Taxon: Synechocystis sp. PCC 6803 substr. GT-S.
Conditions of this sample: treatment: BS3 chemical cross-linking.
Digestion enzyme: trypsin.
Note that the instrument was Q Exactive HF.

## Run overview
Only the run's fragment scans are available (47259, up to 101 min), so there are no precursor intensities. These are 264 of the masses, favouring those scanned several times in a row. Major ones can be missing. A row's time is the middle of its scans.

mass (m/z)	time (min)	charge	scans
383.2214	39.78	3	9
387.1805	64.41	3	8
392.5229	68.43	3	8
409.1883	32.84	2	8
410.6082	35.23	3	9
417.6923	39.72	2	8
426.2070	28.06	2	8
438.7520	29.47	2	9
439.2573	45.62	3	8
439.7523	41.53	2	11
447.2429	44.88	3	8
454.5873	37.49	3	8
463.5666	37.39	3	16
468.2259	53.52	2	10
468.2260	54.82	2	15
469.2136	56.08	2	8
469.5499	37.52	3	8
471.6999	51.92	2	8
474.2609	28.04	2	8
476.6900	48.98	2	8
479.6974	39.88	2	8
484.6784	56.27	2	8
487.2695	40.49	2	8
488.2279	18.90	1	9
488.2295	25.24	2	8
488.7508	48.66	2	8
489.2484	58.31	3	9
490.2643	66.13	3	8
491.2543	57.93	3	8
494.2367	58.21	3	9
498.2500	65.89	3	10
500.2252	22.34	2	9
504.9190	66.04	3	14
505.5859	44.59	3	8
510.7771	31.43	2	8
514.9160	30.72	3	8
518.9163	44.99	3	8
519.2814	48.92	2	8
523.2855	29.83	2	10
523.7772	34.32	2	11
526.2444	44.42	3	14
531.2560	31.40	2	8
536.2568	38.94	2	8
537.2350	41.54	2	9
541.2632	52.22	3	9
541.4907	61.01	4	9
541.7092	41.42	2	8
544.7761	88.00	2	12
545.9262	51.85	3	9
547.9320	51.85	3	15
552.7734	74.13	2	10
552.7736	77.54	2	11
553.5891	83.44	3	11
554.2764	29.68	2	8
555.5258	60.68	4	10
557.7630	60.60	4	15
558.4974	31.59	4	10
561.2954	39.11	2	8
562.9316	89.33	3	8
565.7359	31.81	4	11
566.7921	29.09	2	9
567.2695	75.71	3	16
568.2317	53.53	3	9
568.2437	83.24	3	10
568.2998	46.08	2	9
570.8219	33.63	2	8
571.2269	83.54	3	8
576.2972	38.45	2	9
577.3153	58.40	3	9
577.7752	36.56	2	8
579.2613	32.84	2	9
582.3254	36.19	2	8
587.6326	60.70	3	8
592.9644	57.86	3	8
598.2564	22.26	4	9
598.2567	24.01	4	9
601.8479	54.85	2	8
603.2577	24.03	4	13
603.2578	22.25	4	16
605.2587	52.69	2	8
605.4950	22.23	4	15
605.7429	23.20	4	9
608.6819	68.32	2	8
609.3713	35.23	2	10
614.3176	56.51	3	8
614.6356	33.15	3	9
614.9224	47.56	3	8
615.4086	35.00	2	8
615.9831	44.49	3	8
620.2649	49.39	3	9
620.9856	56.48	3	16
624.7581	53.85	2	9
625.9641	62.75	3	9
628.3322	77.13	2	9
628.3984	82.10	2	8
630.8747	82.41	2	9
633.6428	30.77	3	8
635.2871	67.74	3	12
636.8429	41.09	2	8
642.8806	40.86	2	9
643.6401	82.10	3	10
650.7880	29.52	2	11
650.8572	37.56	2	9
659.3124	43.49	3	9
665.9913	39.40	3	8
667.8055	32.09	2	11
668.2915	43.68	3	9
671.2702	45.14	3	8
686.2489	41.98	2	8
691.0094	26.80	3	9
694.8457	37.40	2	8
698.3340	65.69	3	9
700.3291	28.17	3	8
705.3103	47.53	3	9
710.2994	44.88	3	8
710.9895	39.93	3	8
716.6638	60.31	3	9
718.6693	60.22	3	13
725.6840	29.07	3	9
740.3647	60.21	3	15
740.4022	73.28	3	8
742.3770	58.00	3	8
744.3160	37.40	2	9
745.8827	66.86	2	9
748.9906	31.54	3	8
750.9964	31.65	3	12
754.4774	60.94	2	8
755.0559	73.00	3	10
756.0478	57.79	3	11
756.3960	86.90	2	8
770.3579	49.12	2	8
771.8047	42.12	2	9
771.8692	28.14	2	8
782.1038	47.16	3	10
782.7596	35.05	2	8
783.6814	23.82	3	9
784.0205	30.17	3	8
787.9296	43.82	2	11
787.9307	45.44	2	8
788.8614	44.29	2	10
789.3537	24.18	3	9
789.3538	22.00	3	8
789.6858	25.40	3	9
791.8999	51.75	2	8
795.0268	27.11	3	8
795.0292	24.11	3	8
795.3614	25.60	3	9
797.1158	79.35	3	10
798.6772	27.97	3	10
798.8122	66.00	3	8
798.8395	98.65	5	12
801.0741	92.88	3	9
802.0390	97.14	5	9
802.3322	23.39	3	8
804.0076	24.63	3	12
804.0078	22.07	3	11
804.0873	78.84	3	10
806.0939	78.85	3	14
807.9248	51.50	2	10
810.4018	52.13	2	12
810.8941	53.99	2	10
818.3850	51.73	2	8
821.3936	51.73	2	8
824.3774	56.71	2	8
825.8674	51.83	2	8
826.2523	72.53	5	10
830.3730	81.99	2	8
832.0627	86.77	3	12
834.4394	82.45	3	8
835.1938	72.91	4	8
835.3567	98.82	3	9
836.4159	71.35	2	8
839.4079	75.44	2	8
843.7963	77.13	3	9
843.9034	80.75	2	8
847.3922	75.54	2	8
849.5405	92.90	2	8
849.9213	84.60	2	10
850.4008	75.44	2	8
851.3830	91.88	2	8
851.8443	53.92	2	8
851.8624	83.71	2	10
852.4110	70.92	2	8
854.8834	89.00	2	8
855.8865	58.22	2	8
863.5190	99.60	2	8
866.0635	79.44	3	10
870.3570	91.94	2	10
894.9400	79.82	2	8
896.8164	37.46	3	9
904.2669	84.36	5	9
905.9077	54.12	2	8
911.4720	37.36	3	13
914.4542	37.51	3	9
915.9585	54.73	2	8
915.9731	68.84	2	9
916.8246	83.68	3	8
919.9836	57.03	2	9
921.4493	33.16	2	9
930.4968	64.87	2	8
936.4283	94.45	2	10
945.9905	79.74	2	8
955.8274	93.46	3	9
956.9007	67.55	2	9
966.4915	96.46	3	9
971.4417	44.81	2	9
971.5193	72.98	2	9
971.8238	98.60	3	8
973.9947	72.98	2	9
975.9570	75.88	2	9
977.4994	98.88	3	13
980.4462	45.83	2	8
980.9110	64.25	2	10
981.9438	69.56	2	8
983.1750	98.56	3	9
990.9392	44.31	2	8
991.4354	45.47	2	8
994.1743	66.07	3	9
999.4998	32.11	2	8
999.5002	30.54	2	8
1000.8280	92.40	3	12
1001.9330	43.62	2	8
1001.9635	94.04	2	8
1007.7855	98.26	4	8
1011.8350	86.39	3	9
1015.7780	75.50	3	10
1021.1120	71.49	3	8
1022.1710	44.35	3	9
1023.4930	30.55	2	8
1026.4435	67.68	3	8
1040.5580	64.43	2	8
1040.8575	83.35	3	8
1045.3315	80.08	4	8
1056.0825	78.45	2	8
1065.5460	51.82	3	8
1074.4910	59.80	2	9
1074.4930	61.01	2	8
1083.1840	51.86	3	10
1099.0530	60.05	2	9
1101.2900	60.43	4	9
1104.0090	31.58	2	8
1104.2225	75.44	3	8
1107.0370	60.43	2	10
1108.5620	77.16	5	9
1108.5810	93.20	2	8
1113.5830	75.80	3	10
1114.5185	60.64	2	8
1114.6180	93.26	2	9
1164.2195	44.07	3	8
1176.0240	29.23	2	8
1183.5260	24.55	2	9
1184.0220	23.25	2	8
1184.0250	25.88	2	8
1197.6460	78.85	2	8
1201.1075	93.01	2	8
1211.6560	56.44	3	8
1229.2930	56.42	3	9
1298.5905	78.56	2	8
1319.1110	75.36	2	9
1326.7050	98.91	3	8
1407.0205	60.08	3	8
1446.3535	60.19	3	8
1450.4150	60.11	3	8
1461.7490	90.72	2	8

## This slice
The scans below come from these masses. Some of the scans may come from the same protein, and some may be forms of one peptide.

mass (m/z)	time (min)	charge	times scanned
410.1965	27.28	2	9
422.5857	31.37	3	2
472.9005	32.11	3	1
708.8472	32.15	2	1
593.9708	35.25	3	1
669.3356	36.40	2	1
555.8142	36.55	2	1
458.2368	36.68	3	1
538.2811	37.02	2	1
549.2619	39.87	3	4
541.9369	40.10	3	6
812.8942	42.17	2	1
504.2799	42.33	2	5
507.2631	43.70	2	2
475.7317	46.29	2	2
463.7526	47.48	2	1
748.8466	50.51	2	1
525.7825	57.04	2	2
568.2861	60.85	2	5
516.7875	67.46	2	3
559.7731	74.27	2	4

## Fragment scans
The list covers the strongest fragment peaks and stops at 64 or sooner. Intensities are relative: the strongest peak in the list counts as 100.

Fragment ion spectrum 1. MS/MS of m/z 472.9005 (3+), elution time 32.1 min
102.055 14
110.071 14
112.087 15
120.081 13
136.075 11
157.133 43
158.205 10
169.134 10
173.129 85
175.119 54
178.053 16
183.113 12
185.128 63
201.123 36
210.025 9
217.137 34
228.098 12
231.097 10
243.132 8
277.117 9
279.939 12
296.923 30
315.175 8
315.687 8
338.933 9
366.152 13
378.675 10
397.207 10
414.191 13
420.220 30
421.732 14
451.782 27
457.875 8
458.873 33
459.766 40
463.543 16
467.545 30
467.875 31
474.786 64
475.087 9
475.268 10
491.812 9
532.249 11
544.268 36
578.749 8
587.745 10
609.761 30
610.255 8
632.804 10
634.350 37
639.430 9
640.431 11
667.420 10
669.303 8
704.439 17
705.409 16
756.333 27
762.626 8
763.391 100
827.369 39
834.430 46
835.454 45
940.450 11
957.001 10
First choice: VTEFLASHNAGDR
ID confidence: almost certain, 99%
Close rivals: nothing close
Protein: Cytochrome b6-f complex iron-sulfur subunit 2 (petC2, P26290)
Ions assigned:
102.055 14 imm. E
110.071 14 imm. H
112.087 15 imm. R-NH3
120.081 13 imm. F
136.075 11 none
157.133 43 none
158.205 10 none
169.134 10 none
173.129 85 a2
175.119 54 y1
178.053 16 none
183.113 12 b2-H2O
185.128 63 none
201.123 36 b2
210.025 9 none
217.137 34 none
228.098 12 none
231.097 10 none
243.132 8 none
277.117 9 none
279.939 12 none
296.923 30 none
315.175 8 none
315.687 8 none
338.933 9 none
366.152 13 none
378.675 10 y7++
397.207 10 none
414.191 13 y8++
420.220 30 none
421.732 14 none
451.782 27 none
457.875 8 none
458.873 33 none
459.766 40 none
463.543 16 none
467.545 30 none
467.875 31 none
474.786 64 none
475.087 9 none
475.268 10 none
491.812 9 none
532.249 11 y5
544.268 36 y10++
578.749 8 none
587.745 10 none
609.761 30 none
610.255 8 none
632.804 10 none
634.350 37 none
639.430 9 none
640.431 11 none
667.420 10 none
669.303 8 y6
704.439 17 none
705.409 16 none
756.333 27 y7
762.626 8 none
763.391 100 none
827.369 39 y8
834.430 46 none
835.454 45 none
940.450 11 y9
957.001 10 none

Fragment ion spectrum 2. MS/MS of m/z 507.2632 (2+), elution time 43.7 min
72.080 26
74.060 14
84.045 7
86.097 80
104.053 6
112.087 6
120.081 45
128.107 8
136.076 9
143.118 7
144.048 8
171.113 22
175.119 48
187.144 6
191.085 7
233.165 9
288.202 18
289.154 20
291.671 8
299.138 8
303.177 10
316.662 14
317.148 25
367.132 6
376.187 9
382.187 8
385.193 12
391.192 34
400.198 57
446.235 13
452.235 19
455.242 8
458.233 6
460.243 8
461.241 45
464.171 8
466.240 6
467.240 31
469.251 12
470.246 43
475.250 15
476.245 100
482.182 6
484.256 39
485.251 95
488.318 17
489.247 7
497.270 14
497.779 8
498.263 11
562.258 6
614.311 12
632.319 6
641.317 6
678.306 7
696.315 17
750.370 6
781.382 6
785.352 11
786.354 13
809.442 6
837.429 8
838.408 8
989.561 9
First choice: LTSAESLLR with an aluminium ion in place of three protons (+23.958 Da) (unlocalised)
ID confidence: highly likely, 90%
Close rivals: nothing close
Protein: Phycobilisome 32.1 kDa linker polypeptide, phycocyanin-associated, rod 2 (cpcC2, P73204)
Ions assigned:
72.080 26 none
74.060 14 imm. T
84.045 7 none
86.097 80 imm. L/I
104.053 6 none
112.087 6 imm. R-NH3
120.081 45 none
128.107 8 none
136.076 9 none
143.118 7 none
144.048 8 none
171.113 22 none
175.119 48 y1
187.144 6 a2
191.085 7 none
233.165 9 none
288.202 18 y2
289.154 20 none
291.671 8 none
299.138 8 none
303.177 10 none
316.662 14 none
317.148 25 none
367.132 6 none
376.187 9 none
382.187 8 none
385.193 12 none
391.192 34 y7-H2O++
400.198 57 y7++
446.235 13 none
452.235 19 none
455.242 8 none
458.233 6 none
460.243 8 none
461.241 45 none
464.171 8 none
466.240 6 none
467.240 31 none
469.251 12 none
470.246 43 none
475.250 15 none
476.245 100 none
482.182 6 none
484.256 39 none
485.251 95 none
488.318 17 y4
489.247 7 none
497.270 14 none
497.779 8 none
498.263 11 prec-H2O++
562.258 6 none
614.311 12 none
632.319 6 none
641.317 6 y5
678.306 7 none
696.315 17 none
750.370 6 none
781.382 6 y7-H2O
785.352 11 none
786.354 13 none
809.442 6 none
837.429 8 none
838.408 8 none
989.561 9 none

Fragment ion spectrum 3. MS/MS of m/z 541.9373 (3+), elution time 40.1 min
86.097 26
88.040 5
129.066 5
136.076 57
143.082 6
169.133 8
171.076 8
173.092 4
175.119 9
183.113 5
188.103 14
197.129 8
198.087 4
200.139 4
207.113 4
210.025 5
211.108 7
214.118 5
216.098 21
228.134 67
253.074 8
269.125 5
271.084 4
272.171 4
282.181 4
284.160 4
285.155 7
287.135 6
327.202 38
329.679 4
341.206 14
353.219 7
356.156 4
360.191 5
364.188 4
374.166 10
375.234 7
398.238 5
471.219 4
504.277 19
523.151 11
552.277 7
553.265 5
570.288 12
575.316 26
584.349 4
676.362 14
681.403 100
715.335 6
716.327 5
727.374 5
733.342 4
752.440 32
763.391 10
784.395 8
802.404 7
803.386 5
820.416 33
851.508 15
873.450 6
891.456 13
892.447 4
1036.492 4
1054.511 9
First choice: NTASPVYAGSTAESLR
ID confidence: almost certain, 99%
Close rivals: nothing close
Protein: Phycobilisome 32.1 kDa linker polypeptide, phycocyanin-associated, rod 2 (cpcC2, P73204)
Ions assigned:
86.097 26 imm. L/I
88.040 5 none
129.066 5 int AG
136.076 57 imm. Y
143.082 6 none
169.133 8 int PV-CO
171.076 8 none
173.092 4 int TA
175.119 9 y1
183.113 5 none
188.103 14 a2
197.129 8 int PV
198.087 4 b2-H2O
200.139 4 none
207.113 4 none
210.025 5 none
211.108 7 none
214.118 5 none
216.098 21 b2
228.134 67 none
253.074 8 none
269.125 5 b3-H2O
271.084 4 none
272.171 4 none
282.181 4 none
284.160 4 int SPV
285.155 7 none
287.135 6 b3
327.202 38 none
329.679 4 y6-H2O++
341.206 14 none
353.219 7 none
356.156 4 b4-H2O
360.191 5 int PVY
364.188 4 none
374.166 10 b4
375.234 7 y3
398.238 5 none
471.219 4 b5
504.277 19 y4
523.151 11 none
552.277 7 b6-H2O
553.265 5 b6-NH3
570.288 12 b6
575.316 26 y5
584.349 4 none
676.362 14 y6
681.403 100 none
715.335 6 b7-H2O
716.327 5 b7-NH3
727.374 5 none
733.342 4 none
752.440 32 none
763.391 10 y7
784.395 8 none
802.404 7 y8-H2O
803.386 5 y8-NH3
820.416 33 y8
851.508 15 none
873.450 6 y9-H2O
891.456 13 y9
892.447 4 none
1036.492 4 none
1054.511 9 y10

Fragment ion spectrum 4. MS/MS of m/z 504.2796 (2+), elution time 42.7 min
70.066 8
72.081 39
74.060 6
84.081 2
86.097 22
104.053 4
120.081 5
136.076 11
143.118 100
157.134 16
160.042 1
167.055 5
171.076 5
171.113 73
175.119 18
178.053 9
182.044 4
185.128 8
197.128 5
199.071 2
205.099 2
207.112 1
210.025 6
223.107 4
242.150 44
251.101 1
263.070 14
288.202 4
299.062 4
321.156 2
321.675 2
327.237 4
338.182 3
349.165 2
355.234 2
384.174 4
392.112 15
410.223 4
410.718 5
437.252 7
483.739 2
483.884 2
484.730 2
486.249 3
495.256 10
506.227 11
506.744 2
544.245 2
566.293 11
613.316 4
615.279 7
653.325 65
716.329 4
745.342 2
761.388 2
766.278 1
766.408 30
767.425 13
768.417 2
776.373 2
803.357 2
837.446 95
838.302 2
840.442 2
First choice: AVALSEVYR
ID confidence: almost certain, 99%
Close rivals: nothing close
Protein: Phycobilisome 32.1 kDa linker polypeptide, phycocyanin-associated, rod 2 (cpcC2, P73204)
Ions assigned:
70.066 8 none
72.081 39 imm. V
74.060 6 none
84.081 2 none
86.097 22 imm. L/I
104.053 4 none
120.081 5 none
136.076 11 imm. Y
143.118 100 a2
157.134 16 int AL-CO
160.042 1 none
167.055 5 none
171.076 5 none
171.113 73 b2
175.119 18 y1
178.053 9 none
182.044 4 none
185.128 8 int AL
197.128 5 none
199.071 2 none
205.099 2 none
207.112 1 none
210.025 6 none
223.107 4 none
242.150 44 b3
251.101 1 none
263.070 14 none
288.202 4 none
299.062 4 none
321.156 2 y2-NH3
321.675 2 none
327.237 4 a4
338.182 3 y2
349.165 2 none
355.234 2 b4
384.174 4 none
392.112 15 none
410.223 4 y7-H2O++
410.718 5 none
437.252 7 y3
483.739 2 none
483.884 2 none
484.730 2 none
486.249 3 none
495.256 10 none
506.227 11 none
506.744 2 none
544.245 2 none
566.293 11 y4
613.316 4 none
615.279 7 none
653.325 65 y5
716.329 4 none
745.342 2 none
761.388 2 none
766.278 1 none
766.408 30 y6
767.425 13 none
768.417 2 none
776.373 2 none
803.357 2 none
837.446 95 y7
838.302 2 none
840.442 2 none

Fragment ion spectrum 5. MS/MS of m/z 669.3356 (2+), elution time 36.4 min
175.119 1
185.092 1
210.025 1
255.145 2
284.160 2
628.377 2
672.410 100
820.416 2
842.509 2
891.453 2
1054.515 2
Relative to scan 3, this peptide measures about 286.13 Da lighter. Shared peaks include scan 3's y1, y8, y9 and y10. Shifted by that mass: that scan's b5 to 185.09 (b2 here), b6 to 284.16 (b3 here).
First choice: SPVYAGSTAESLR
ID confidence: highly likely, 90%
Close rivals: nothing close
Protein: Phycobilisome 32.1 kDa linker polypeptide, phycocyanin-associated, rod 2 (cpcC2, P73204)
Ions assigned:
175.119 1 y1
185.092 1 b2
210.025 1 none
255.145 2 none
284.160 2 b3
628.377 2 none
672.410 100 none
820.416 2 y8
842.509 2 none
891.453 2 y9
1054.515 2 y10

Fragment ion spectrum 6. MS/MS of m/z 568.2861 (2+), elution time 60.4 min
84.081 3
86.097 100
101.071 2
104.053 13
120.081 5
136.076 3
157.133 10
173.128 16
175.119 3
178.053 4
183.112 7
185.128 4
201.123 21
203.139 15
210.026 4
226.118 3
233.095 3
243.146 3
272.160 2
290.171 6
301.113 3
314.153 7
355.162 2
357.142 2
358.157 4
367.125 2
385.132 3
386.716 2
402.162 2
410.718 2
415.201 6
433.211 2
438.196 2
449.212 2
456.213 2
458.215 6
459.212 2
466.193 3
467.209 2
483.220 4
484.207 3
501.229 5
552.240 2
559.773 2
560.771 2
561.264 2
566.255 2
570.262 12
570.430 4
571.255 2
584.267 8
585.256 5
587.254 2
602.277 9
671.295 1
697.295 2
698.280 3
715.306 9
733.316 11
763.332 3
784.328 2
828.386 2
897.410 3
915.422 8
First choice: QGDTVTMISLA
ID confidence: almost certain, 99%
Close rivals: nothing close
Protein: Phycobilisome 32.1 kDa linker polypeptide, phycocyanin-associated, rod 2 (cpcC2, P73204)
Ions assigned:
84.081 3 none
86.097 100 imm. L/I
101.071 2 a1
104.053 13 imm. M
120.081 5 none
136.076 3 none
157.133 10 none
173.128 16 int TV-CO
175.119 3 none
178.053 4 none
183.112 7 int TV-H2O
185.128 4 y2-H2O
201.123 21 int TV
203.139 15 y2
210.026 4 none
226.118 3 none
233.095 3 int TM
243.146 3 none
272.160 2 y3-H2O
290.171 6 y3
301.113 3 b3
314.153 7 none
355.162 2 none
357.142 2 none
358.157 4 none
367.125 2 none
385.132 3 b4-NH3
386.716 2 none
402.162 2 b4
410.718 2 none
415.201 6 none
433.211 2 int TVTM
438.196 2 none
449.212 2 none
456.213 2 none
458.215 6 none
459.212 2 none
466.193 3 none
467.209 2 none
483.220 4 b5-H2O
484.207 3 b5-NH3
501.229 5 b5
552.240 2 none
559.773 2 prec-NH3++
560.771 2 none
561.264 2 none
566.255 2 none
570.262 12 none
570.430 4 none
571.255 2 none
584.267 8 b6-H2O
585.256 5 b6-NH3
587.254 2 none
602.277 9 b6
671.295 1 none
697.295 2 none
698.280 3 none
715.306 9 b7-H2O
733.316 11 b7
763.332 3 none
784.328 2 none
828.386 2 b8-H2O
897.410 3 none
915.422 8 b9-H2O

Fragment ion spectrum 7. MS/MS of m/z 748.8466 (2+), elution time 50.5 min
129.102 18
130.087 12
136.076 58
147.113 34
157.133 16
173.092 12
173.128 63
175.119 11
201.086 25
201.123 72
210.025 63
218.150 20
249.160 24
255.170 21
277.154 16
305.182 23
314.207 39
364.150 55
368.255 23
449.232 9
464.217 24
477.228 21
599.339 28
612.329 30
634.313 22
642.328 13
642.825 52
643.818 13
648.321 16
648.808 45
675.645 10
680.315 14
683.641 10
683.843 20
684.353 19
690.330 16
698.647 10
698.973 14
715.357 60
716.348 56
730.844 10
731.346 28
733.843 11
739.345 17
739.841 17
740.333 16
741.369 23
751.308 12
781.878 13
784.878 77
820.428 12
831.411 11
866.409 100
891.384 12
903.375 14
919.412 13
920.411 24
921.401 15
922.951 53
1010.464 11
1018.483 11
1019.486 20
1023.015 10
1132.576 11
First choice: AEYLVSYDNLSAK plus an aluminium ion in place of three protons (+23.958 Da), site not determined
ID confidence: highly likely, 90%
Close rivals: nothing close
Protein: Phycobilisome 32.1 kDa linker polypeptide, phycocyanin-associated, rod 2 (cpcC2, P73204)
Ions assigned:
129.102 18 y1-H2O
130.087 12 y1-NH3
136.076 58 imm. Y
147.113 34 y1
157.133 16 none
173.092 12 a2
173.128 63 none
175.119 11 none
201.086 25 b2
201.123 72 y2-NH3
210.025 63 none
218.150 20 y2
249.160 24 none
255.170 21 none
277.154 16 none
305.182 23 y3
314.207 39 none
364.150 55 b3
368.255 23 none
449.232 9 none
464.217 24 none
477.228 21 b4
599.339 28 none
612.329 30 none
634.313 22 none
642.328 13 none
642.825 52 none
643.818 13 none
648.321 16 none
648.808 45 y11++
675.645 10 none
680.315 14 none
683.641 10 none
683.843 20 none
684.353 19 none
690.330 16 none
698.647 10 none
698.973 14 none
715.357 60 none
716.348 56 none
730.844 10 none
731.346 28 none
733.843 11 none
739.345 17 none
739.841 17 prec-H2O++
740.333 16 prec-NH3++
741.369 23 none
751.308 12 none
781.878 13 none
784.878 77 none
820.428 12 none
831.411 11 none
866.409 100 none
891.384 12 none
903.375 14 y8-H2O
919.412 13 none
920.411 24 none
921.401 15 none
922.951 53 none
1010.464 11 none
1018.483 11 none
1019.486 20 none
1023.015 10 none
1132.576 11 none

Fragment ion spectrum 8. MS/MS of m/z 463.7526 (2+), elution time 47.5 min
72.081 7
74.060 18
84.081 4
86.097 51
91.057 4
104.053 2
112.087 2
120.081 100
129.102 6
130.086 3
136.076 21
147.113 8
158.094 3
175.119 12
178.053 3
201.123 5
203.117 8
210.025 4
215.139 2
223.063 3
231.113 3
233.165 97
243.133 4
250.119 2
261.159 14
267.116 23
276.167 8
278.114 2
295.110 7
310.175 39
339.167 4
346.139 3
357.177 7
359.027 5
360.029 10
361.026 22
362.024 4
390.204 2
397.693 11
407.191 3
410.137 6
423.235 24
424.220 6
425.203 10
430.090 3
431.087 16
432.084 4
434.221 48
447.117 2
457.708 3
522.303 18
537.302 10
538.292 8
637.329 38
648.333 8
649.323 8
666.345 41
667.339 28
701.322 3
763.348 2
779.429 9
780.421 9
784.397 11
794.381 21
First choice: FIELNYK
ID confidence: almost certain, 99%
Close rivals: nothing close
Protein: Phycobilisome 32.1 kDa linker polypeptide, phycocyanin-associated, rod 2 (cpcC2, P73204)
Ions assigned:
72.081 7 none
74.060 18 none
84.081 4 imm. K-NH3
86.097 51 imm. L/I
91.057 4 none
104.053 2 none
112.087 2 none
120.081 100 imm. F
129.102 6 y1-H2O
130.086 3 y1-NH3
136.076 21 imm. Y
147.113 8 y1
158.094 3 none
175.119 12 none
178.053 3 none
201.123 5 none
203.117 8 none
210.025 4 none
215.139 2 int IE-CO
223.063 3 none
231.113 3 none
233.165 97 a2
243.133 4 int IE
250.119 2 int NY-CO
261.159 14 b2
267.116 23 none
276.167 8 none
278.114 2 int NY
295.110 7 none
310.175 39 y2
339.167 4 int ELN-H2O
346.139 3 none
357.177 7 int ELN
359.027 5 none
360.029 10 none
361.026 22 none
362.024 4 none
390.204 2 b3
397.693 11 none
407.191 3 y3-NH3
410.137 6 none
423.235 24 none
424.220 6 y3
425.203 10 none
430.090 3 none
431.087 16 none
432.084 4 none
434.221 48 none
447.117 2 none
457.708 3 none
522.303 18 none
537.302 10 y4
538.292 8 none
637.329 38 none
648.333 8 y5-H2O
649.323 8 y5-NH3
666.345 41 y5
667.339 28 none
701.322 3 none
763.348 2 none
779.429 9 y6
780.421 9 none
784.397 11 none
794.381 21 none

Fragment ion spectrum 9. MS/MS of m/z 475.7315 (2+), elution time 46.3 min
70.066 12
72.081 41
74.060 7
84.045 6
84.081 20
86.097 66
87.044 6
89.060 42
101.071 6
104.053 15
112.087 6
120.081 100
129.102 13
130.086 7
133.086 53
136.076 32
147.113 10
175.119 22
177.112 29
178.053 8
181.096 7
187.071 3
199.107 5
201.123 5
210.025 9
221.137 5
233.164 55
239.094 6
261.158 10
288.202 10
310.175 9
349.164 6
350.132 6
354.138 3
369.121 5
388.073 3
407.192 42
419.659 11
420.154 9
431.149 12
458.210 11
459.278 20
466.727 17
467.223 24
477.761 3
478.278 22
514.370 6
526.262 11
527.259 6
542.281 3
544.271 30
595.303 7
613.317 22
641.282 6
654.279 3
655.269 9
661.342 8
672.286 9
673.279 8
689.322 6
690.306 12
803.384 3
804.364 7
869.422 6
Compared with scan 8, this peptide measures about 23.96 Da heavier. Recurring here: that scan's b2, y1 and y2. Shifted by that mass: scan 8's y5 to 690.31, y6 to 803.38.
First choice: FIELNYK with an aluminium ion in place of three protons (+23.958 Da); the site is not settled
ID confidence: highly likely, 90%
Close rivals: nothing close
Protein: Phycobilisome 32.1 kDa linker polypeptide, phycocyanin-associated, rod 2 (cpcC2, P73204)
Ions assigned:
70.066 12 none
72.081 41 none
74.060 7 none
84.045 6 none
84.081 20 imm. K-NH3
86.097 66 imm. L/I
87.044 6 none
89.060 42 none
101.071 6 none
104.053 15 none
112.087 6 none
120.081 100 imm. F
129.102 13 y1-H2O
130.086 7 y1-NH3
133.086 53 none
136.076 32 imm. Y
147.113 10 y1
175.119 22 none
177.112 29 none
178.053 8 none
181.096 7 none
187.071 3 none
199.107 5 none
201.123 5 none
210.025 9 none
221.137 5 none
233.164 55 a2
239.094 6 none
261.158 10 b2
288.202 10 none
310.175 9 y2
349.164 6 none
350.132 6 none
354.138 3 none
369.121 5 none
388.073 3 none
407.192 42 y3-NH3
419.659 11 none
420.154 9 none
431.149 12 none
458.210 11 none
459.278 20 none
466.727 17 prec-H2O++
467.223 24 prec-NH3++
477.761 3 none
478.278 22 none
514.370 6 none
526.262 11 none
527.259 6 none
542.281 3 none
544.271 30 none
595.303 7 none
613.317 22 none
641.282 6 b5
654.279 3 none
655.269 9 none
661.342 8 none
672.286 9 y5-H2O
673.279 8 y5-NH3
689.322 6 none
690.306 12 y5
803.384 3 y6
804.364 7 b6
869.422 6 none

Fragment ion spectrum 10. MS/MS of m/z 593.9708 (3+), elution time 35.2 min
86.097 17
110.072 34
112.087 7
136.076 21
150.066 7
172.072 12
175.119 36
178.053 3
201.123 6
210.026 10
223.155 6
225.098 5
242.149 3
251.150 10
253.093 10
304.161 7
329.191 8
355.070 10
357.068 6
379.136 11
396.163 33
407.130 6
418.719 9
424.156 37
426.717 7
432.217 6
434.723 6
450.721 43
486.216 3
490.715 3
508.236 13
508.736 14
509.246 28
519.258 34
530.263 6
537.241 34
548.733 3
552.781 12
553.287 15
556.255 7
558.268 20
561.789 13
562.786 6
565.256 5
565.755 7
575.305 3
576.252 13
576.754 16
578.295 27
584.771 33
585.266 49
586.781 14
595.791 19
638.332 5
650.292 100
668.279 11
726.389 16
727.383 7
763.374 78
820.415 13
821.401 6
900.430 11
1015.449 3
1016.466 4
First choice: RNTASPVYAGSTAESLR
ID confidence: about even, 40%
Close rivals: nothing close
Protein: Phycobilisome 32.1 kDa linker polypeptide, phycocyanin-associated, rod 2 (cpcC2, P73204), if the peptide is right
Ions assigned:
86.097 17 imm. L/I
110.072 34 none
112.087 7 imm. R-NH3
136.076 21 imm. Y
150.066 7 none
172.072 12 none
175.119 36 y1
178.053 3 none
201.123 6 none
210.026 10 none
223.155 6 none
225.098 5 none
242.149 3 none
251.150 10 none
253.093 10 none
304.161 7 none
329.191 8 none
355.070 10 none
357.068 6 none
379.136 11 none
396.163 33 none
407.130 6 none
418.719 9 none
424.156 37 none
426.717 7 none
432.217 6 none
434.723 6 none
450.721 43 none
486.216 3 none
490.715 3 none
508.236 13 none
508.736 14 none
509.246 28 none
519.258 34 y10-NH3++
530.263 6 b5
537.241 34 none
548.733 3 none
552.781 12 b11++
553.287 15 b11++ isotope
556.255 7 none
558.268 20 none
561.789 13 none
562.786 6 none
565.256 5 none
565.755 7 none
575.305 3 y5
576.252 13 none
576.754 16 none
578.295 27 none
584.771 33 none
585.266 49 none
586.781 14 none
595.791 19 none
638.332 5 none
650.292 100 none
668.279 11 none
726.389 16 b7
727.383 7 none
763.374 78 none
820.415 13 y8
821.401 6 none
900.430 11 none
1015.449 3 none
1016.466 4 none

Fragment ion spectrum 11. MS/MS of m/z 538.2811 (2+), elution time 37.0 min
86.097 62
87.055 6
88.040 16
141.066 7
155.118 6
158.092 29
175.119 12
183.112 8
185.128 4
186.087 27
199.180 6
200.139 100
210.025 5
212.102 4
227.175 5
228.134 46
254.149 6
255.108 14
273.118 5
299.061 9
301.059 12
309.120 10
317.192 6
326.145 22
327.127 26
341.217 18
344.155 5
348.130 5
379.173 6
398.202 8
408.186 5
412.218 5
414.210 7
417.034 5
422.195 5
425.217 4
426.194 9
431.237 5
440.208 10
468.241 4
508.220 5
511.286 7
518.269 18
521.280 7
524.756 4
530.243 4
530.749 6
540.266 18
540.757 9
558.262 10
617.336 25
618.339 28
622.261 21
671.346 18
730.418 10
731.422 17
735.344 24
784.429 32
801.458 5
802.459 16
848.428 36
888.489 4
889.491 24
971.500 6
First choice: NILLNEGM[Oxidation]R
ID confidence: almost certain, 99%
Close rivals: nothing close
Protein: Photosystem II D2 protein (psbD, P09192)
Ions assigned:
86.097 62 imm. L/I
87.055 6 a1
88.040 16 none
141.066 7 none
155.118 6 none
158.092 29 y1-NH3
175.119 12 y1
183.112 8 none
185.128 4 none
186.087 27 none
199.180 6 int IL-CO
200.139 100 a2
210.025 5 none
212.102 4 none
227.175 5 int IL
228.134 46 b2
254.149 6 none
255.108 14 none
273.118 5 none
299.061 9 none
301.059 12 none
309.120 10 none
317.192 6 none
326.145 22 none
327.127 26 none
341.217 18 b3
344.155 5 none
348.130 5 none
379.173 6 y3
398.202 8 none
408.186 5 none
412.218 5 none
414.210 7 none
417.034 5 none
422.195 5 none
425.217 4 none
426.194 9 none
431.237 5 none
440.208 10 none
468.241 4 none
508.220 5 y4
511.286 7 none
518.269 18 none
521.280 7 none
524.756 4 none
530.243 4 none
530.749 6 none
540.266 18 none
540.757 9 none
558.262 10 y5-CH4SO
617.336 25 none
618.339 28 none
622.261 21 y5
671.346 18 y6-CH4SO
730.418 10 none
731.422 17 none
735.344 24 y6
784.429 32 y7-CH4SO
801.458 5 none
802.459 16 none
848.428 36 y7
888.489 4 none
889.491 24 none
971.500 6 none

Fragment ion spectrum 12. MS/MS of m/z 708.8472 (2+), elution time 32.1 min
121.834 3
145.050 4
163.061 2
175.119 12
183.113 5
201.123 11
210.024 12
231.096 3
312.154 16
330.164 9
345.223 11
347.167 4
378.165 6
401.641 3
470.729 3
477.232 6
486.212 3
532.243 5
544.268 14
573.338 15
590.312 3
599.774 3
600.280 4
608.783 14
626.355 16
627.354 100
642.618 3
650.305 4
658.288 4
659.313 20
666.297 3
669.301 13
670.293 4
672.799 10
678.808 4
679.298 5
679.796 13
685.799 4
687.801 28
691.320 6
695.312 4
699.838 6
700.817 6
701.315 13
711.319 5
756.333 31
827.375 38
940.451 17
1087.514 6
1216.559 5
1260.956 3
Same neutral mass as scan 1, in a different charge state and at about the same time. The peaks in common include scan 1's b2, y1, y5, y6, y7, y8, y9 and y10++.
First choice: VTEFLASHNAGDR
ID confidence: almost certain, 99%
Close rivals: nothing close
Protein: Cytochrome b6-f complex iron-sulfur subunit 2 (petC2, P26290)
Ions assigned:
121.834 3 none
145.050 4 none
163.061 2 none
175.119 12 y1
183.113 5 b2-H2O
201.123 11 b2
210.024 12 none
231.096 3 int TE
312.154 16 b3-H2O
330.164 9 b3
345.223 11 none
347.167 4 y3
378.165 6 int TEF
401.641 3 none
470.729 3 y9++
477.232 6 b4
486.212 3 none
532.243 5 y5
544.268 14 y10++
573.338 15 none
590.312 3 b5
599.774 3 y11-H2O++
600.280 4 y11-NH3++
608.783 14 y11++
626.355 16 none
627.354 100 none
642.618 3 none
650.305 4 y12-H2O++
658.288 4 none
659.313 20 y12++
666.297 3 none
669.301 13 y6
670.293 4 none
672.799 10 none
678.808 4 none
679.298 5 none
679.796 13 none
685.799 4 none
687.801 28 none
691.320 6 none
695.312 4 none
699.838 6 prec-H2O++
700.817 6 none
701.315 13 none
711.319 5 none
756.333 31 y7
827.375 38 y8
940.451 17 y9
1087.514 6 y10
1216.559 5 y11
1260.956 3 none

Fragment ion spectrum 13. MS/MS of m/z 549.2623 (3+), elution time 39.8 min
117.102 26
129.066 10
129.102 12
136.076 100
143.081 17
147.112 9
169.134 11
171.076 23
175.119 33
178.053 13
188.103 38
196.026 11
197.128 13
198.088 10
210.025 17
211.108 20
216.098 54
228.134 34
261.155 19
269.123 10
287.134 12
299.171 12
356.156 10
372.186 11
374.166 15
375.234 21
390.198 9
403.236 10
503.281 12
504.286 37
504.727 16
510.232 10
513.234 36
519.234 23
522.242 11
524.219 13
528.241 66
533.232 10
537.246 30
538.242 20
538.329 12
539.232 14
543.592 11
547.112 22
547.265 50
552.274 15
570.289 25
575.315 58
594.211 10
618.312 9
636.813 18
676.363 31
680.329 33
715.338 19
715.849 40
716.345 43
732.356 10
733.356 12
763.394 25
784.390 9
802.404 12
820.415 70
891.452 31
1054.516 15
First choice: unknown

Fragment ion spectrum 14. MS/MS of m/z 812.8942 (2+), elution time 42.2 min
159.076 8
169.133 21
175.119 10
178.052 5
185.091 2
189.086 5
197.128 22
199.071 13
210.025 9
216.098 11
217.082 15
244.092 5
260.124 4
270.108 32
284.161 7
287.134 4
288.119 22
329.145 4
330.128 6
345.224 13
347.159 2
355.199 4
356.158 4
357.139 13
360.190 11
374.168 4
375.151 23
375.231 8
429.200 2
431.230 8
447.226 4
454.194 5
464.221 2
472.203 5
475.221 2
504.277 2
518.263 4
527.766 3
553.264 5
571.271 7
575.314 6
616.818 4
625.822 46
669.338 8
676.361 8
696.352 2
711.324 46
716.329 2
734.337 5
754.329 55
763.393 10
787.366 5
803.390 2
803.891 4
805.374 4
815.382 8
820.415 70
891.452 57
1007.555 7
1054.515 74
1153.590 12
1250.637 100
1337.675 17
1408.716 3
Compared with scan 3, the neutral mass is about 0.98 Da heavier. Shared peaks include scan 3's y3, y4, y5, y6, y7, y8, y9 and y10. Moved by the same mass: scan 3's b2 to 217.08, b3 to 288.12, b4 to 375.15, b5 to 472.20, b6 to 571.27.
First choice: N[Deamidated]TASPVYAGSTAESLR
ID confidence: almost certain, 99%
Close rivals: nothing close
Protein: Phycobilisome 32.1 kDa linker polypeptide, phycocyanin-associated, rod 2 (cpcC2, P73204)
Ions assigned:
159.076 8 int AS
169.133 21 int PV-CO
175.119 10 y1
178.052 5 none
185.091 2 int SP
189.086 5 a2
197.128 22 int PV
199.071 13 b2-H2O
210.025 9 none
216.098 11 int AGS
217.082 15 b2
244.092 5 none
260.124 4 a3
270.108 32 b3-H2O
284.161 7 int SPV
287.134 4 none
288.119 22 b3
329.145 4 none
330.128 6 none
345.224 13 none
347.159 2 a4
355.199 4 int ASPV
356.158 4 none
357.139 13 b4-H2O
360.190 11 int PVY
374.168 4 none
375.151 23 b4
375.231 8 y3
429.200 2 none
431.230 8 int PVYA
447.226 4 int SPVY
454.194 5 b5-H2O
464.221 2 none
472.203 5 b5
475.221 2 none
504.277 2 y4
518.263 4 none
527.766 3 y10++
553.264 5 b6-H2O
571.271 7 b6
575.314 6 y5
616.818 4 y12-H2O++
625.822 46 y12++
669.338 8 y13++
676.361 8 y6
696.352 2 none
711.324 46 none
716.329 2 b7-H2O
734.337 5 b7
754.329 55 none
763.393 10 y7
787.366 5 b8-H2O
803.390 2 y8-NH3
803.891 4 prec-H2O++
805.374 4 b8
815.382 8 none
820.415 70 y8
891.452 57 y9
1007.555 7 none
1054.515 74 y10
1153.590 12 y11
1250.637 100 y12
1337.675 17 y13
1408.716 3 y14

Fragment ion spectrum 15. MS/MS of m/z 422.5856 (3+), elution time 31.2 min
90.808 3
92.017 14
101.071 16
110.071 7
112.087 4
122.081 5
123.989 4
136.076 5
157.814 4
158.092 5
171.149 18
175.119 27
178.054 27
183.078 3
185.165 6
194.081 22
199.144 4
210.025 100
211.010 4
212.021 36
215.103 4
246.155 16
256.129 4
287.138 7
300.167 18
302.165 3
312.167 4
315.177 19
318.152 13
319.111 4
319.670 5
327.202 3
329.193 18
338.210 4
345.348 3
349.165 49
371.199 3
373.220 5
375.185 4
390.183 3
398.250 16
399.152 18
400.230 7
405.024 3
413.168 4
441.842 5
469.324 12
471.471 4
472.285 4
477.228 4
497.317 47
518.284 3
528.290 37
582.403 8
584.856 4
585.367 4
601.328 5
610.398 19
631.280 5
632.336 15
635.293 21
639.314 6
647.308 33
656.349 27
First choice: RLQVIQGAAPGR
ID confidence: almost certain, 99%
Close rivals: nothing close
Protein: Phycobilisome 32.1 kDa linker polypeptide, phycocyanin-associated, rod 2 (cpcC2, P73204)
Ions assigned:
90.808 3 none
92.017 14 none
101.071 16 imm. Q
110.071 7 none
112.087 4 imm. R-NH3
122.081 5 none
123.989 4 none
136.076 5 none
157.814 4 none
158.092 5 y1-NH3
171.149 18 none
175.119 27 y1
178.054 27 none
183.078 3 none
185.165 6 none
194.081 22 none
199.144 4 none
210.025 100 none
211.010 4 none
212.021 36 none
215.103 4 none
246.155 16 none
256.129 4 none
287.138 7 none
300.167 18 none
302.165 3 none
312.167 4 y3-NH3
315.177 19 none
318.152 13 none
319.111 4 none
319.670 5 none
327.202 3 none
329.193 18 y3
338.210 4 none
345.348 3 none
349.165 49 none
371.199 3 none
373.220 5 none
375.185 4 none
390.183 3 none
398.250 16 b3
399.152 18 none
400.230 7 y4
405.024 3 none
413.168 4 none
441.842 5 none
469.324 12 a4
471.471 4 none
472.285 4 none
477.228 4 none
497.317 47 b4
518.284 3 none
528.290 37 y6
582.403 8 none
584.856 4 none
585.367 4 none
601.328 5 none
610.398 19 b5
631.280 5 none
632.336 15 none
635.293 21 none
639.314 6 y7-NH3
647.308 33 none
656.349 27 y7

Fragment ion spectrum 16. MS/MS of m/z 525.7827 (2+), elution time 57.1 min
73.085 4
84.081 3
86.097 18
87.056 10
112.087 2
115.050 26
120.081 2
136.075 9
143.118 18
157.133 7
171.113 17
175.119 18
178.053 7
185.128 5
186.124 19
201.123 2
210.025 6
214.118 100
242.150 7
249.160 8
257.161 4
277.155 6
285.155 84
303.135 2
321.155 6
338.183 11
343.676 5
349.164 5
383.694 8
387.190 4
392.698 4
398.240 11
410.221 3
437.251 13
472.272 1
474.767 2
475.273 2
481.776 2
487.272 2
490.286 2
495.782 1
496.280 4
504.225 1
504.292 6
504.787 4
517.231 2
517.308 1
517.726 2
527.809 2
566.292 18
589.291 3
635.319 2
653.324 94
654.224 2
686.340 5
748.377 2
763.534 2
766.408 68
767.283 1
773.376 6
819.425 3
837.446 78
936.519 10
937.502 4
Compared with scan 4, this peptide measures about 43.01 Da heavier. Recurring here: that scan's y1, y2, y3, y4, y5, y6 and y7. Shifted by that mass: that scan's b2 to 214.12, b3 to 285.16, b4 to 398.24.
First choice: [Carbamyl]-AVALSEVYR
ID confidence: highly likely, 85%
Close rivals: nothing close
Protein: Phycobilisome 32.1 kDa linker polypeptide, phycocyanin-associated, rod 2 (cpcC2, P73204)
Ions assigned:
73.085 4 none
84.081 3 none
86.097 18 imm. L/I
87.056 10 a1
112.087 2 imm. R-NH3
115.050 26 b1
120.081 2 none
136.075 9 imm. Y
143.118 18 int VA-CO
157.133 7 int AL-CO
171.113 17 int VA
175.119 18 y1
178.053 7 none
185.128 5 int AL
186.124 19 a2
201.123 2 int LS
210.025 6 none
214.118 100 b2
242.150 7 none
249.160 8 none
257.161 4 a3
277.155 6 none
285.155 84 b3
303.135 2 none
321.155 6 y2-NH3
338.183 11 y2
343.676 5 none
349.164 5 none
383.694 8 none
387.190 4 none
392.698 4 none
398.240 11 b4
410.221 3 y7-H2O++
437.251 13 y3
472.272 1 none
474.767 2 none
475.273 2 none
481.776 2 none
487.272 2 none
490.286 2 none
495.782 1 none
496.280 4 none
504.225 1 none
504.292 6 none
504.787 4 none
517.231 2 none
517.308 1 none
517.726 2 none
527.809 2 none
566.292 18 y4
589.291 3 none
635.319 2 y5-H2O
653.324 94 y5
654.224 2 none
686.340 5 none
748.377 2 none
763.534 2 none
766.408 68 y6
767.283 1 none
773.376 6 none
819.425 3 none
837.446 78 y7
936.519 10 y8
937.502 4 none

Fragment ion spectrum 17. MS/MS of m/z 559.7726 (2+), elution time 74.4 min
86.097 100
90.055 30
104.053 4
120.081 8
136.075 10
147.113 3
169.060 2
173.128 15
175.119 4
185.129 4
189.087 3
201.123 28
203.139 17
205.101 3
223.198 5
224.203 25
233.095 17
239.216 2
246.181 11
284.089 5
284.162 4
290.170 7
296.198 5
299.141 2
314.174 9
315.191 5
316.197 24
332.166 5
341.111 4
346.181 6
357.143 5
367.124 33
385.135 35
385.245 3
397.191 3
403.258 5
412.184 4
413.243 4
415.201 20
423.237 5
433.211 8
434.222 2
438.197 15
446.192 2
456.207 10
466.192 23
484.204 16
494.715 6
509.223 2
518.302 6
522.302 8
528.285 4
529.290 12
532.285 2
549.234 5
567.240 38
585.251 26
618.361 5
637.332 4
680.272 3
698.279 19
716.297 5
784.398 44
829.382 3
Against scan 6, this peptide measures about 17.03 Da lighter. The peaks in common include scan 6's y2 and y3. Moved by the same mass: scan 6's b3 to 284.09, b4 to 385.14, b5 to 484.20, b6 to 585.25, b7 to 716.30.
First choice: [Gln->pyro-Glu]-QGDTVTMISLA
ID confidence: almost certain, 99%
Close rivals: nothing close
Protein: Phycobilisome 32.1 kDa linker polypeptide, phycocyanin-associated, rod 2 (cpcC2, P73204)
Ions assigned:
86.097 100 imm. L/I
90.055 30 y1
104.053 4 imm. M
120.081 8 none
136.075 10 none
147.113 3 none
169.060 2 b2
173.128 15 int TV-CO
175.119 4 none
185.129 4 y2-H2O
189.087 3 none
201.123 28 int TV
203.139 17 y2
205.101 3 int TM-CO
223.198 5 none
224.203 25 none
233.095 17 int TM
239.216 2 none
246.181 11 none
284.089 5 b3
284.162 4 none
290.170 7 y3
296.198 5 none
299.141 2 none
314.174 9 none
315.191 5 none
316.197 24 none
332.166 5 int VTM
341.111 4 none
346.181 6 int TMI
357.143 5 a4
367.124 33 b4-H2O
385.135 35 b4
385.245 3 y4-H2O
397.191 3 none
403.258 5 y4
412.184 4 none
413.243 4 none
415.201 20 none
423.237 5 none
433.211 8 int TVTM
434.222 2 none
438.197 15 none
446.192 2 none
456.207 10 a5
466.192 23 b5-H2O
484.204 16 b5
494.715 6 none
509.223 2 none
518.302 6 none
522.302 8 none
528.285 4 none
529.290 12 none
532.285 2 none
549.234 5 none
567.240 38 b6-H2O
585.251 26 b6
618.361 5 none
637.332 4 none
680.272 3 none
698.279 19 b7-H2O
716.297 5 b7
784.398 44 none
829.382 3 b8

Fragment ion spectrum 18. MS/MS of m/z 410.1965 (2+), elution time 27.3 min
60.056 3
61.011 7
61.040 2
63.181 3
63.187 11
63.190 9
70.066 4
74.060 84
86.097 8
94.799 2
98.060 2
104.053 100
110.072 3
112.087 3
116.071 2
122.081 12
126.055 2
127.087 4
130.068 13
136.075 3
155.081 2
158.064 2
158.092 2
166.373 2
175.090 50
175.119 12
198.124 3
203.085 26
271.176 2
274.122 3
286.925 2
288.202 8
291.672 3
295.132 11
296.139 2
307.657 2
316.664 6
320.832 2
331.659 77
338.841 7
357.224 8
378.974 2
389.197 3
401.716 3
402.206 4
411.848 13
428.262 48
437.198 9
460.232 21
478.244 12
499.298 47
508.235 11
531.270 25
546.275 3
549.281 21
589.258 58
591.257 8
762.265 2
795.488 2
First choice: not identified

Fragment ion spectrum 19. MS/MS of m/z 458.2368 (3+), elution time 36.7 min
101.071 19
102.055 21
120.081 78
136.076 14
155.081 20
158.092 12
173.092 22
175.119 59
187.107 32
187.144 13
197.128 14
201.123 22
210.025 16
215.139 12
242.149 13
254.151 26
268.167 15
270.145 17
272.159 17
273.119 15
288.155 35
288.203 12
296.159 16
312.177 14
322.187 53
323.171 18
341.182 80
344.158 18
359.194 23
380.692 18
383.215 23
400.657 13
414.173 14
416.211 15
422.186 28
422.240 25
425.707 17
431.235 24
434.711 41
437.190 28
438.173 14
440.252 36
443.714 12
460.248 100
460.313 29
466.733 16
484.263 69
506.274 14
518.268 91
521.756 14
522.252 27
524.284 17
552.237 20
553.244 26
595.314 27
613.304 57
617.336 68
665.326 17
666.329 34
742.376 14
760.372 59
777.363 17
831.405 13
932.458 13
First choice: QALQTAFETAHR
ID confidence: almost certain, 99%
Close rivals: nothing close
Protein: Putative OxPP cycle protein OpcA (opcA, P73720)
Ions assigned:
101.071 19 a1
102.055 21 imm. E
120.081 78 imm. F
136.076 14 none
155.081 20 none
158.092 12 y1-NH3
173.092 22 none
175.119 59 y1
187.107 32 none
187.144 13 none
197.128 14 none
201.123 22 none
210.025 16 none
215.139 12 none
242.149 13 none
254.151 26 none
268.167 15 none
270.145 17 none
272.159 17 none
273.119 15 none
288.155 35 none
288.203 12 none
296.159 16 b3-NH3
312.177 14 y2
322.187 53 none
323.171 18 none
341.182 80 none
344.158 18 none
359.194 23 none
380.692 18 y6++
383.215 23 y3
400.657 13 none
414.173 14 none
416.211 15 y7++
422.186 28 none
422.240 25 none
425.707 17 none
431.235 24 none
434.711 41 none
437.190 28 none
438.173 14 none
440.252 36 none
443.714 12 none
460.248 100 none
460.313 29 none
466.733 16 y8++
484.263 69 y4
506.274 14 none
518.268 91 none
521.756 14 y9-H2O++
522.252 27 y9-NH3++
524.284 17 b5-H2O
552.237 20 none
553.244 26 none
595.314 27 b6-H2O
613.304 57 y5
617.336 68 none
665.326 17 none
666.329 34 none
742.376 14 none
760.372 59 y6
777.363 17 none
831.405 13 y7
932.458 13 y8

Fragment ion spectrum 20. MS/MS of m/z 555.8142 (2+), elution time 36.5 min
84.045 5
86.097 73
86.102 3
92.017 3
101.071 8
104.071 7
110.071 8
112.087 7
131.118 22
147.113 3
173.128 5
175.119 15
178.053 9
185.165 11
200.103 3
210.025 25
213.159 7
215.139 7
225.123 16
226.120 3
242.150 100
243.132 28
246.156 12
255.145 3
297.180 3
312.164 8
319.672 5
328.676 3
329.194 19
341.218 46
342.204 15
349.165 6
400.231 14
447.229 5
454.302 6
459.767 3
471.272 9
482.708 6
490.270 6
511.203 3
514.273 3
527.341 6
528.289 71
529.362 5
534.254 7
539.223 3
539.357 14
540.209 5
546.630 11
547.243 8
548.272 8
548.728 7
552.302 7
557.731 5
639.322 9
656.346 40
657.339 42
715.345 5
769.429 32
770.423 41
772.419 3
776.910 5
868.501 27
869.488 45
Relative to scan 15, the neutral mass is about 155.12 Da lighter. Shared peaks include scan 15's y1, y3, y4 and y6.
First choice: LQVIQ[Deamidated]GAAPGR
ID confidence: almost certain, 98%
Close rivals: nothing close
Protein: Phycobilisome 32.1 kDa linker polypeptide, phycocyanin-associated, rod 2 (cpcC2, P73204)
Ions assigned:
84.045 5 imm. Q-NH3
86.097 73 imm. L/I
86.102 3 none
92.017 3 none
101.071 8 imm. Q
104.071 7 none
110.071 8 none
112.087 7 imm. R-NH3
131.118 22 none
147.113 3 none
173.128 5 none
175.119 15 y1
178.053 9 none
185.165 11 int VI-CO
200.103 3 int GAA
210.025 25 none
213.159 7 int VI
215.139 7 int IQ[Deamidated]-CO
225.123 16 b2-NH3
226.120 3 int APG
242.150 100 b2
243.132 28 int IQ[Deamidated]
246.156 12 none
255.145 3 none
297.180 3 none
312.164 8 y3-NH3
319.672 5 none
328.676 3 none
329.194 19 y3
341.218 46 b3
342.204 15 int VIQ[Deamidated]
349.165 6 none
400.231 14 y4
447.229 5 none
454.302 6 b4
459.767 3 none
471.272 9 y5
482.708 6 none
490.270 6 none
511.203 3 none
514.273 3 none
527.341 6 none
528.289 71 y6
529.362 5 none
534.254 7 none
539.223 3 none
539.357 14 none
540.209 5 none
546.630 11 none
547.243 8 none
548.272 8 none
548.728 7 none
552.302 7 none
557.731 5 none
639.322 9 none
656.346 40 none
657.339 42 y7
715.345 5 none
769.429 32 none
770.423 41 y8
772.419 3 none
776.910 5 none
868.501 27 none
869.488 45 y9

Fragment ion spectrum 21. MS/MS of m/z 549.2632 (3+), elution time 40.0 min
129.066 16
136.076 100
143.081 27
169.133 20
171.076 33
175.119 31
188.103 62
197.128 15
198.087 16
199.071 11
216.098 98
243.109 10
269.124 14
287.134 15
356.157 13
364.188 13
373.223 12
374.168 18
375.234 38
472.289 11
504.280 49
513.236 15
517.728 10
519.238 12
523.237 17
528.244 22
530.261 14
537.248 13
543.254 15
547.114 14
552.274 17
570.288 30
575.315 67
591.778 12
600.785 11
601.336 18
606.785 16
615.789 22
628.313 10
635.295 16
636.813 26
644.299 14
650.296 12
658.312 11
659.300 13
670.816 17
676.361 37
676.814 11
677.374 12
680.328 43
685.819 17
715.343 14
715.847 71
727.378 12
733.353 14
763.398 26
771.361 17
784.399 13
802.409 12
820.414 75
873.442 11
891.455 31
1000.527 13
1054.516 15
First choice: no confident match

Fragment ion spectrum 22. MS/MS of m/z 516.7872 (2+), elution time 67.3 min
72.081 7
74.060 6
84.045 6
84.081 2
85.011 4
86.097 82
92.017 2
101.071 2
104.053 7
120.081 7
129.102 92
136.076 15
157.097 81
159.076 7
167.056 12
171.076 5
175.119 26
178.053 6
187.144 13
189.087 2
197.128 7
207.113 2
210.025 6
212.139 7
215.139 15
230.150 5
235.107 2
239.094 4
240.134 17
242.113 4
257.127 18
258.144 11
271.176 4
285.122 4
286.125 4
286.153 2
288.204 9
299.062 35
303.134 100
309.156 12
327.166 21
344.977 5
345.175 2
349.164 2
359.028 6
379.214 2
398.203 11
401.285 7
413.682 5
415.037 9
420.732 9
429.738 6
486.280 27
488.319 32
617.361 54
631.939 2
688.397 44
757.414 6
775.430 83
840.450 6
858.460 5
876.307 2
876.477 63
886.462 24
Against scan 2, this peptide measures about 19.05 Da heavier. Shared peaks include that scan's y1, y2 and y4.
First choice: [Carbamyl]-LTSAESLLR
ID confidence: highly likely, 90%
Close rivals: nothing close
Protein: Phycobilisome 32.1 kDa linker polypeptide, phycocyanin-associated, rod 2 (cpcC2, P73204)
Ions assigned:
72.081 7 none
74.060 6 imm. T
84.045 6 imm. E-H2O
84.081 2 none
85.011 4 none
86.097 82 imm. L/I
92.017 2 none
101.071 2 none
104.053 7 none
120.081 7 none
129.102 92 a1
136.076 15 none
157.097 81 b1
159.076 7 int SA
167.056 12 none
171.076 5 int TS-H2O
175.119 26 y1
178.053 6 none
187.144 13 none
189.087 2 int TS
197.128 7 none
207.113 2 none
210.025 6 none
212.139 7 none
215.139 15 none
230.150 5 a2
235.107 2 none
239.094 4 none
240.134 17 b2-H2O
242.113 4 none
257.127 18 none
258.144 11 b2
271.176 4 y2-NH3
285.122 4 none
286.125 4 none
286.153 2 none
288.204 9 y2
299.062 35 none
303.134 100 none
309.156 12 none
327.166 21 b3-H2O
344.977 5 none
345.175 2 b3
349.164 2 none
359.028 6 none
379.214 2 y7-H2O++
398.203 11 b4-H2O
401.285 7 y3
413.682 5 none
415.037 9 none
420.732 9 none
429.738 6 y8-H2O++
486.280 27 none
488.319 32 y4
617.361 54 y5
631.939 2 none
688.397 44 y6
757.414 6 y7-H2O
775.430 83 y7
840.450 6 b8-H2O
858.460 5 b8
876.307 2 none
876.477 63 y8
886.462 24 none

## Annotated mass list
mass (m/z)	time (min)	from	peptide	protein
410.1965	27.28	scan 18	unassigned	-
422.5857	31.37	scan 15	RLQVIQGAAPGR	cpcC2
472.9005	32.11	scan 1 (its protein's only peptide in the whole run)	VTEFLASHNAGDR	petC2 (rests on one peptide)
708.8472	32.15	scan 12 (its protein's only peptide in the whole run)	VTEFLASHNAGDR	petC2 (rests on one peptide)
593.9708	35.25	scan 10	RNTASPVYAGSTAESLR (only a guess)	cpcC2, if the peptide is right
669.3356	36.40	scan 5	SPVYAGSTAESLR	cpcC2
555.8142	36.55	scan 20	LQVIQ[Deamidated]GAAPGR	cpcC2
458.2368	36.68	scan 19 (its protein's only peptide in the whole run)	QALQTAFETAHR	opcA (rests on one peptide)
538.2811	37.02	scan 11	NILLNEGM[Oxidation]R	psbD
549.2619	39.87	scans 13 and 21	unassigned	-
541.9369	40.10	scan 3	NTASPVYAGSTAESLR	cpcC2
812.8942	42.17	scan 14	N[Deamidated]TASPVYAGSTAESLR	cpcC2
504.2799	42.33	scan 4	AVALSEVYR	cpcC2
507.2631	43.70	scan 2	LTSAESLLR plus an aluminium ion in place of three protons (+23.958 Da), site not determined	cpcC2
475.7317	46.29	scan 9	FIELNYK with an aluminium ion in place of three protons (+23.958 Da) (unlocalised)	cpcC2
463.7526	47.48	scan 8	FIELNYK	cpcC2
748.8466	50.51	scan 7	AEYLVSYDNLSAK with an aluminium ion in place of three protons (+23.958 Da); the site is not settled	cpcC2
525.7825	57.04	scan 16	[Carbamyl]-AVALSEVYR	cpcC2
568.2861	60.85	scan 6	QGDTVTMISLA	cpcC2
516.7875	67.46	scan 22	[Carbamyl]-LTSAESLLR	cpcC2
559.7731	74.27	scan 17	[Gln->pyro-Glu]-QGDTVTMISLA	cpcC2

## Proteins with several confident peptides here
- Scans 2, 3, 4, 5, 6, 7, 8, 9, 14, 15, 16, 17, 20 and 22: 9 peptides of Phycobilisome 32.1 kDa linker polypeptide, phycocyanin-associated, rod 2 (cpcC2, P73204). These scans cover residues 55-63, 75-83, 95-101, 197-212, 224-235, 244-256 and 263-273 of its 273 residues. Scan 10 may belong here too.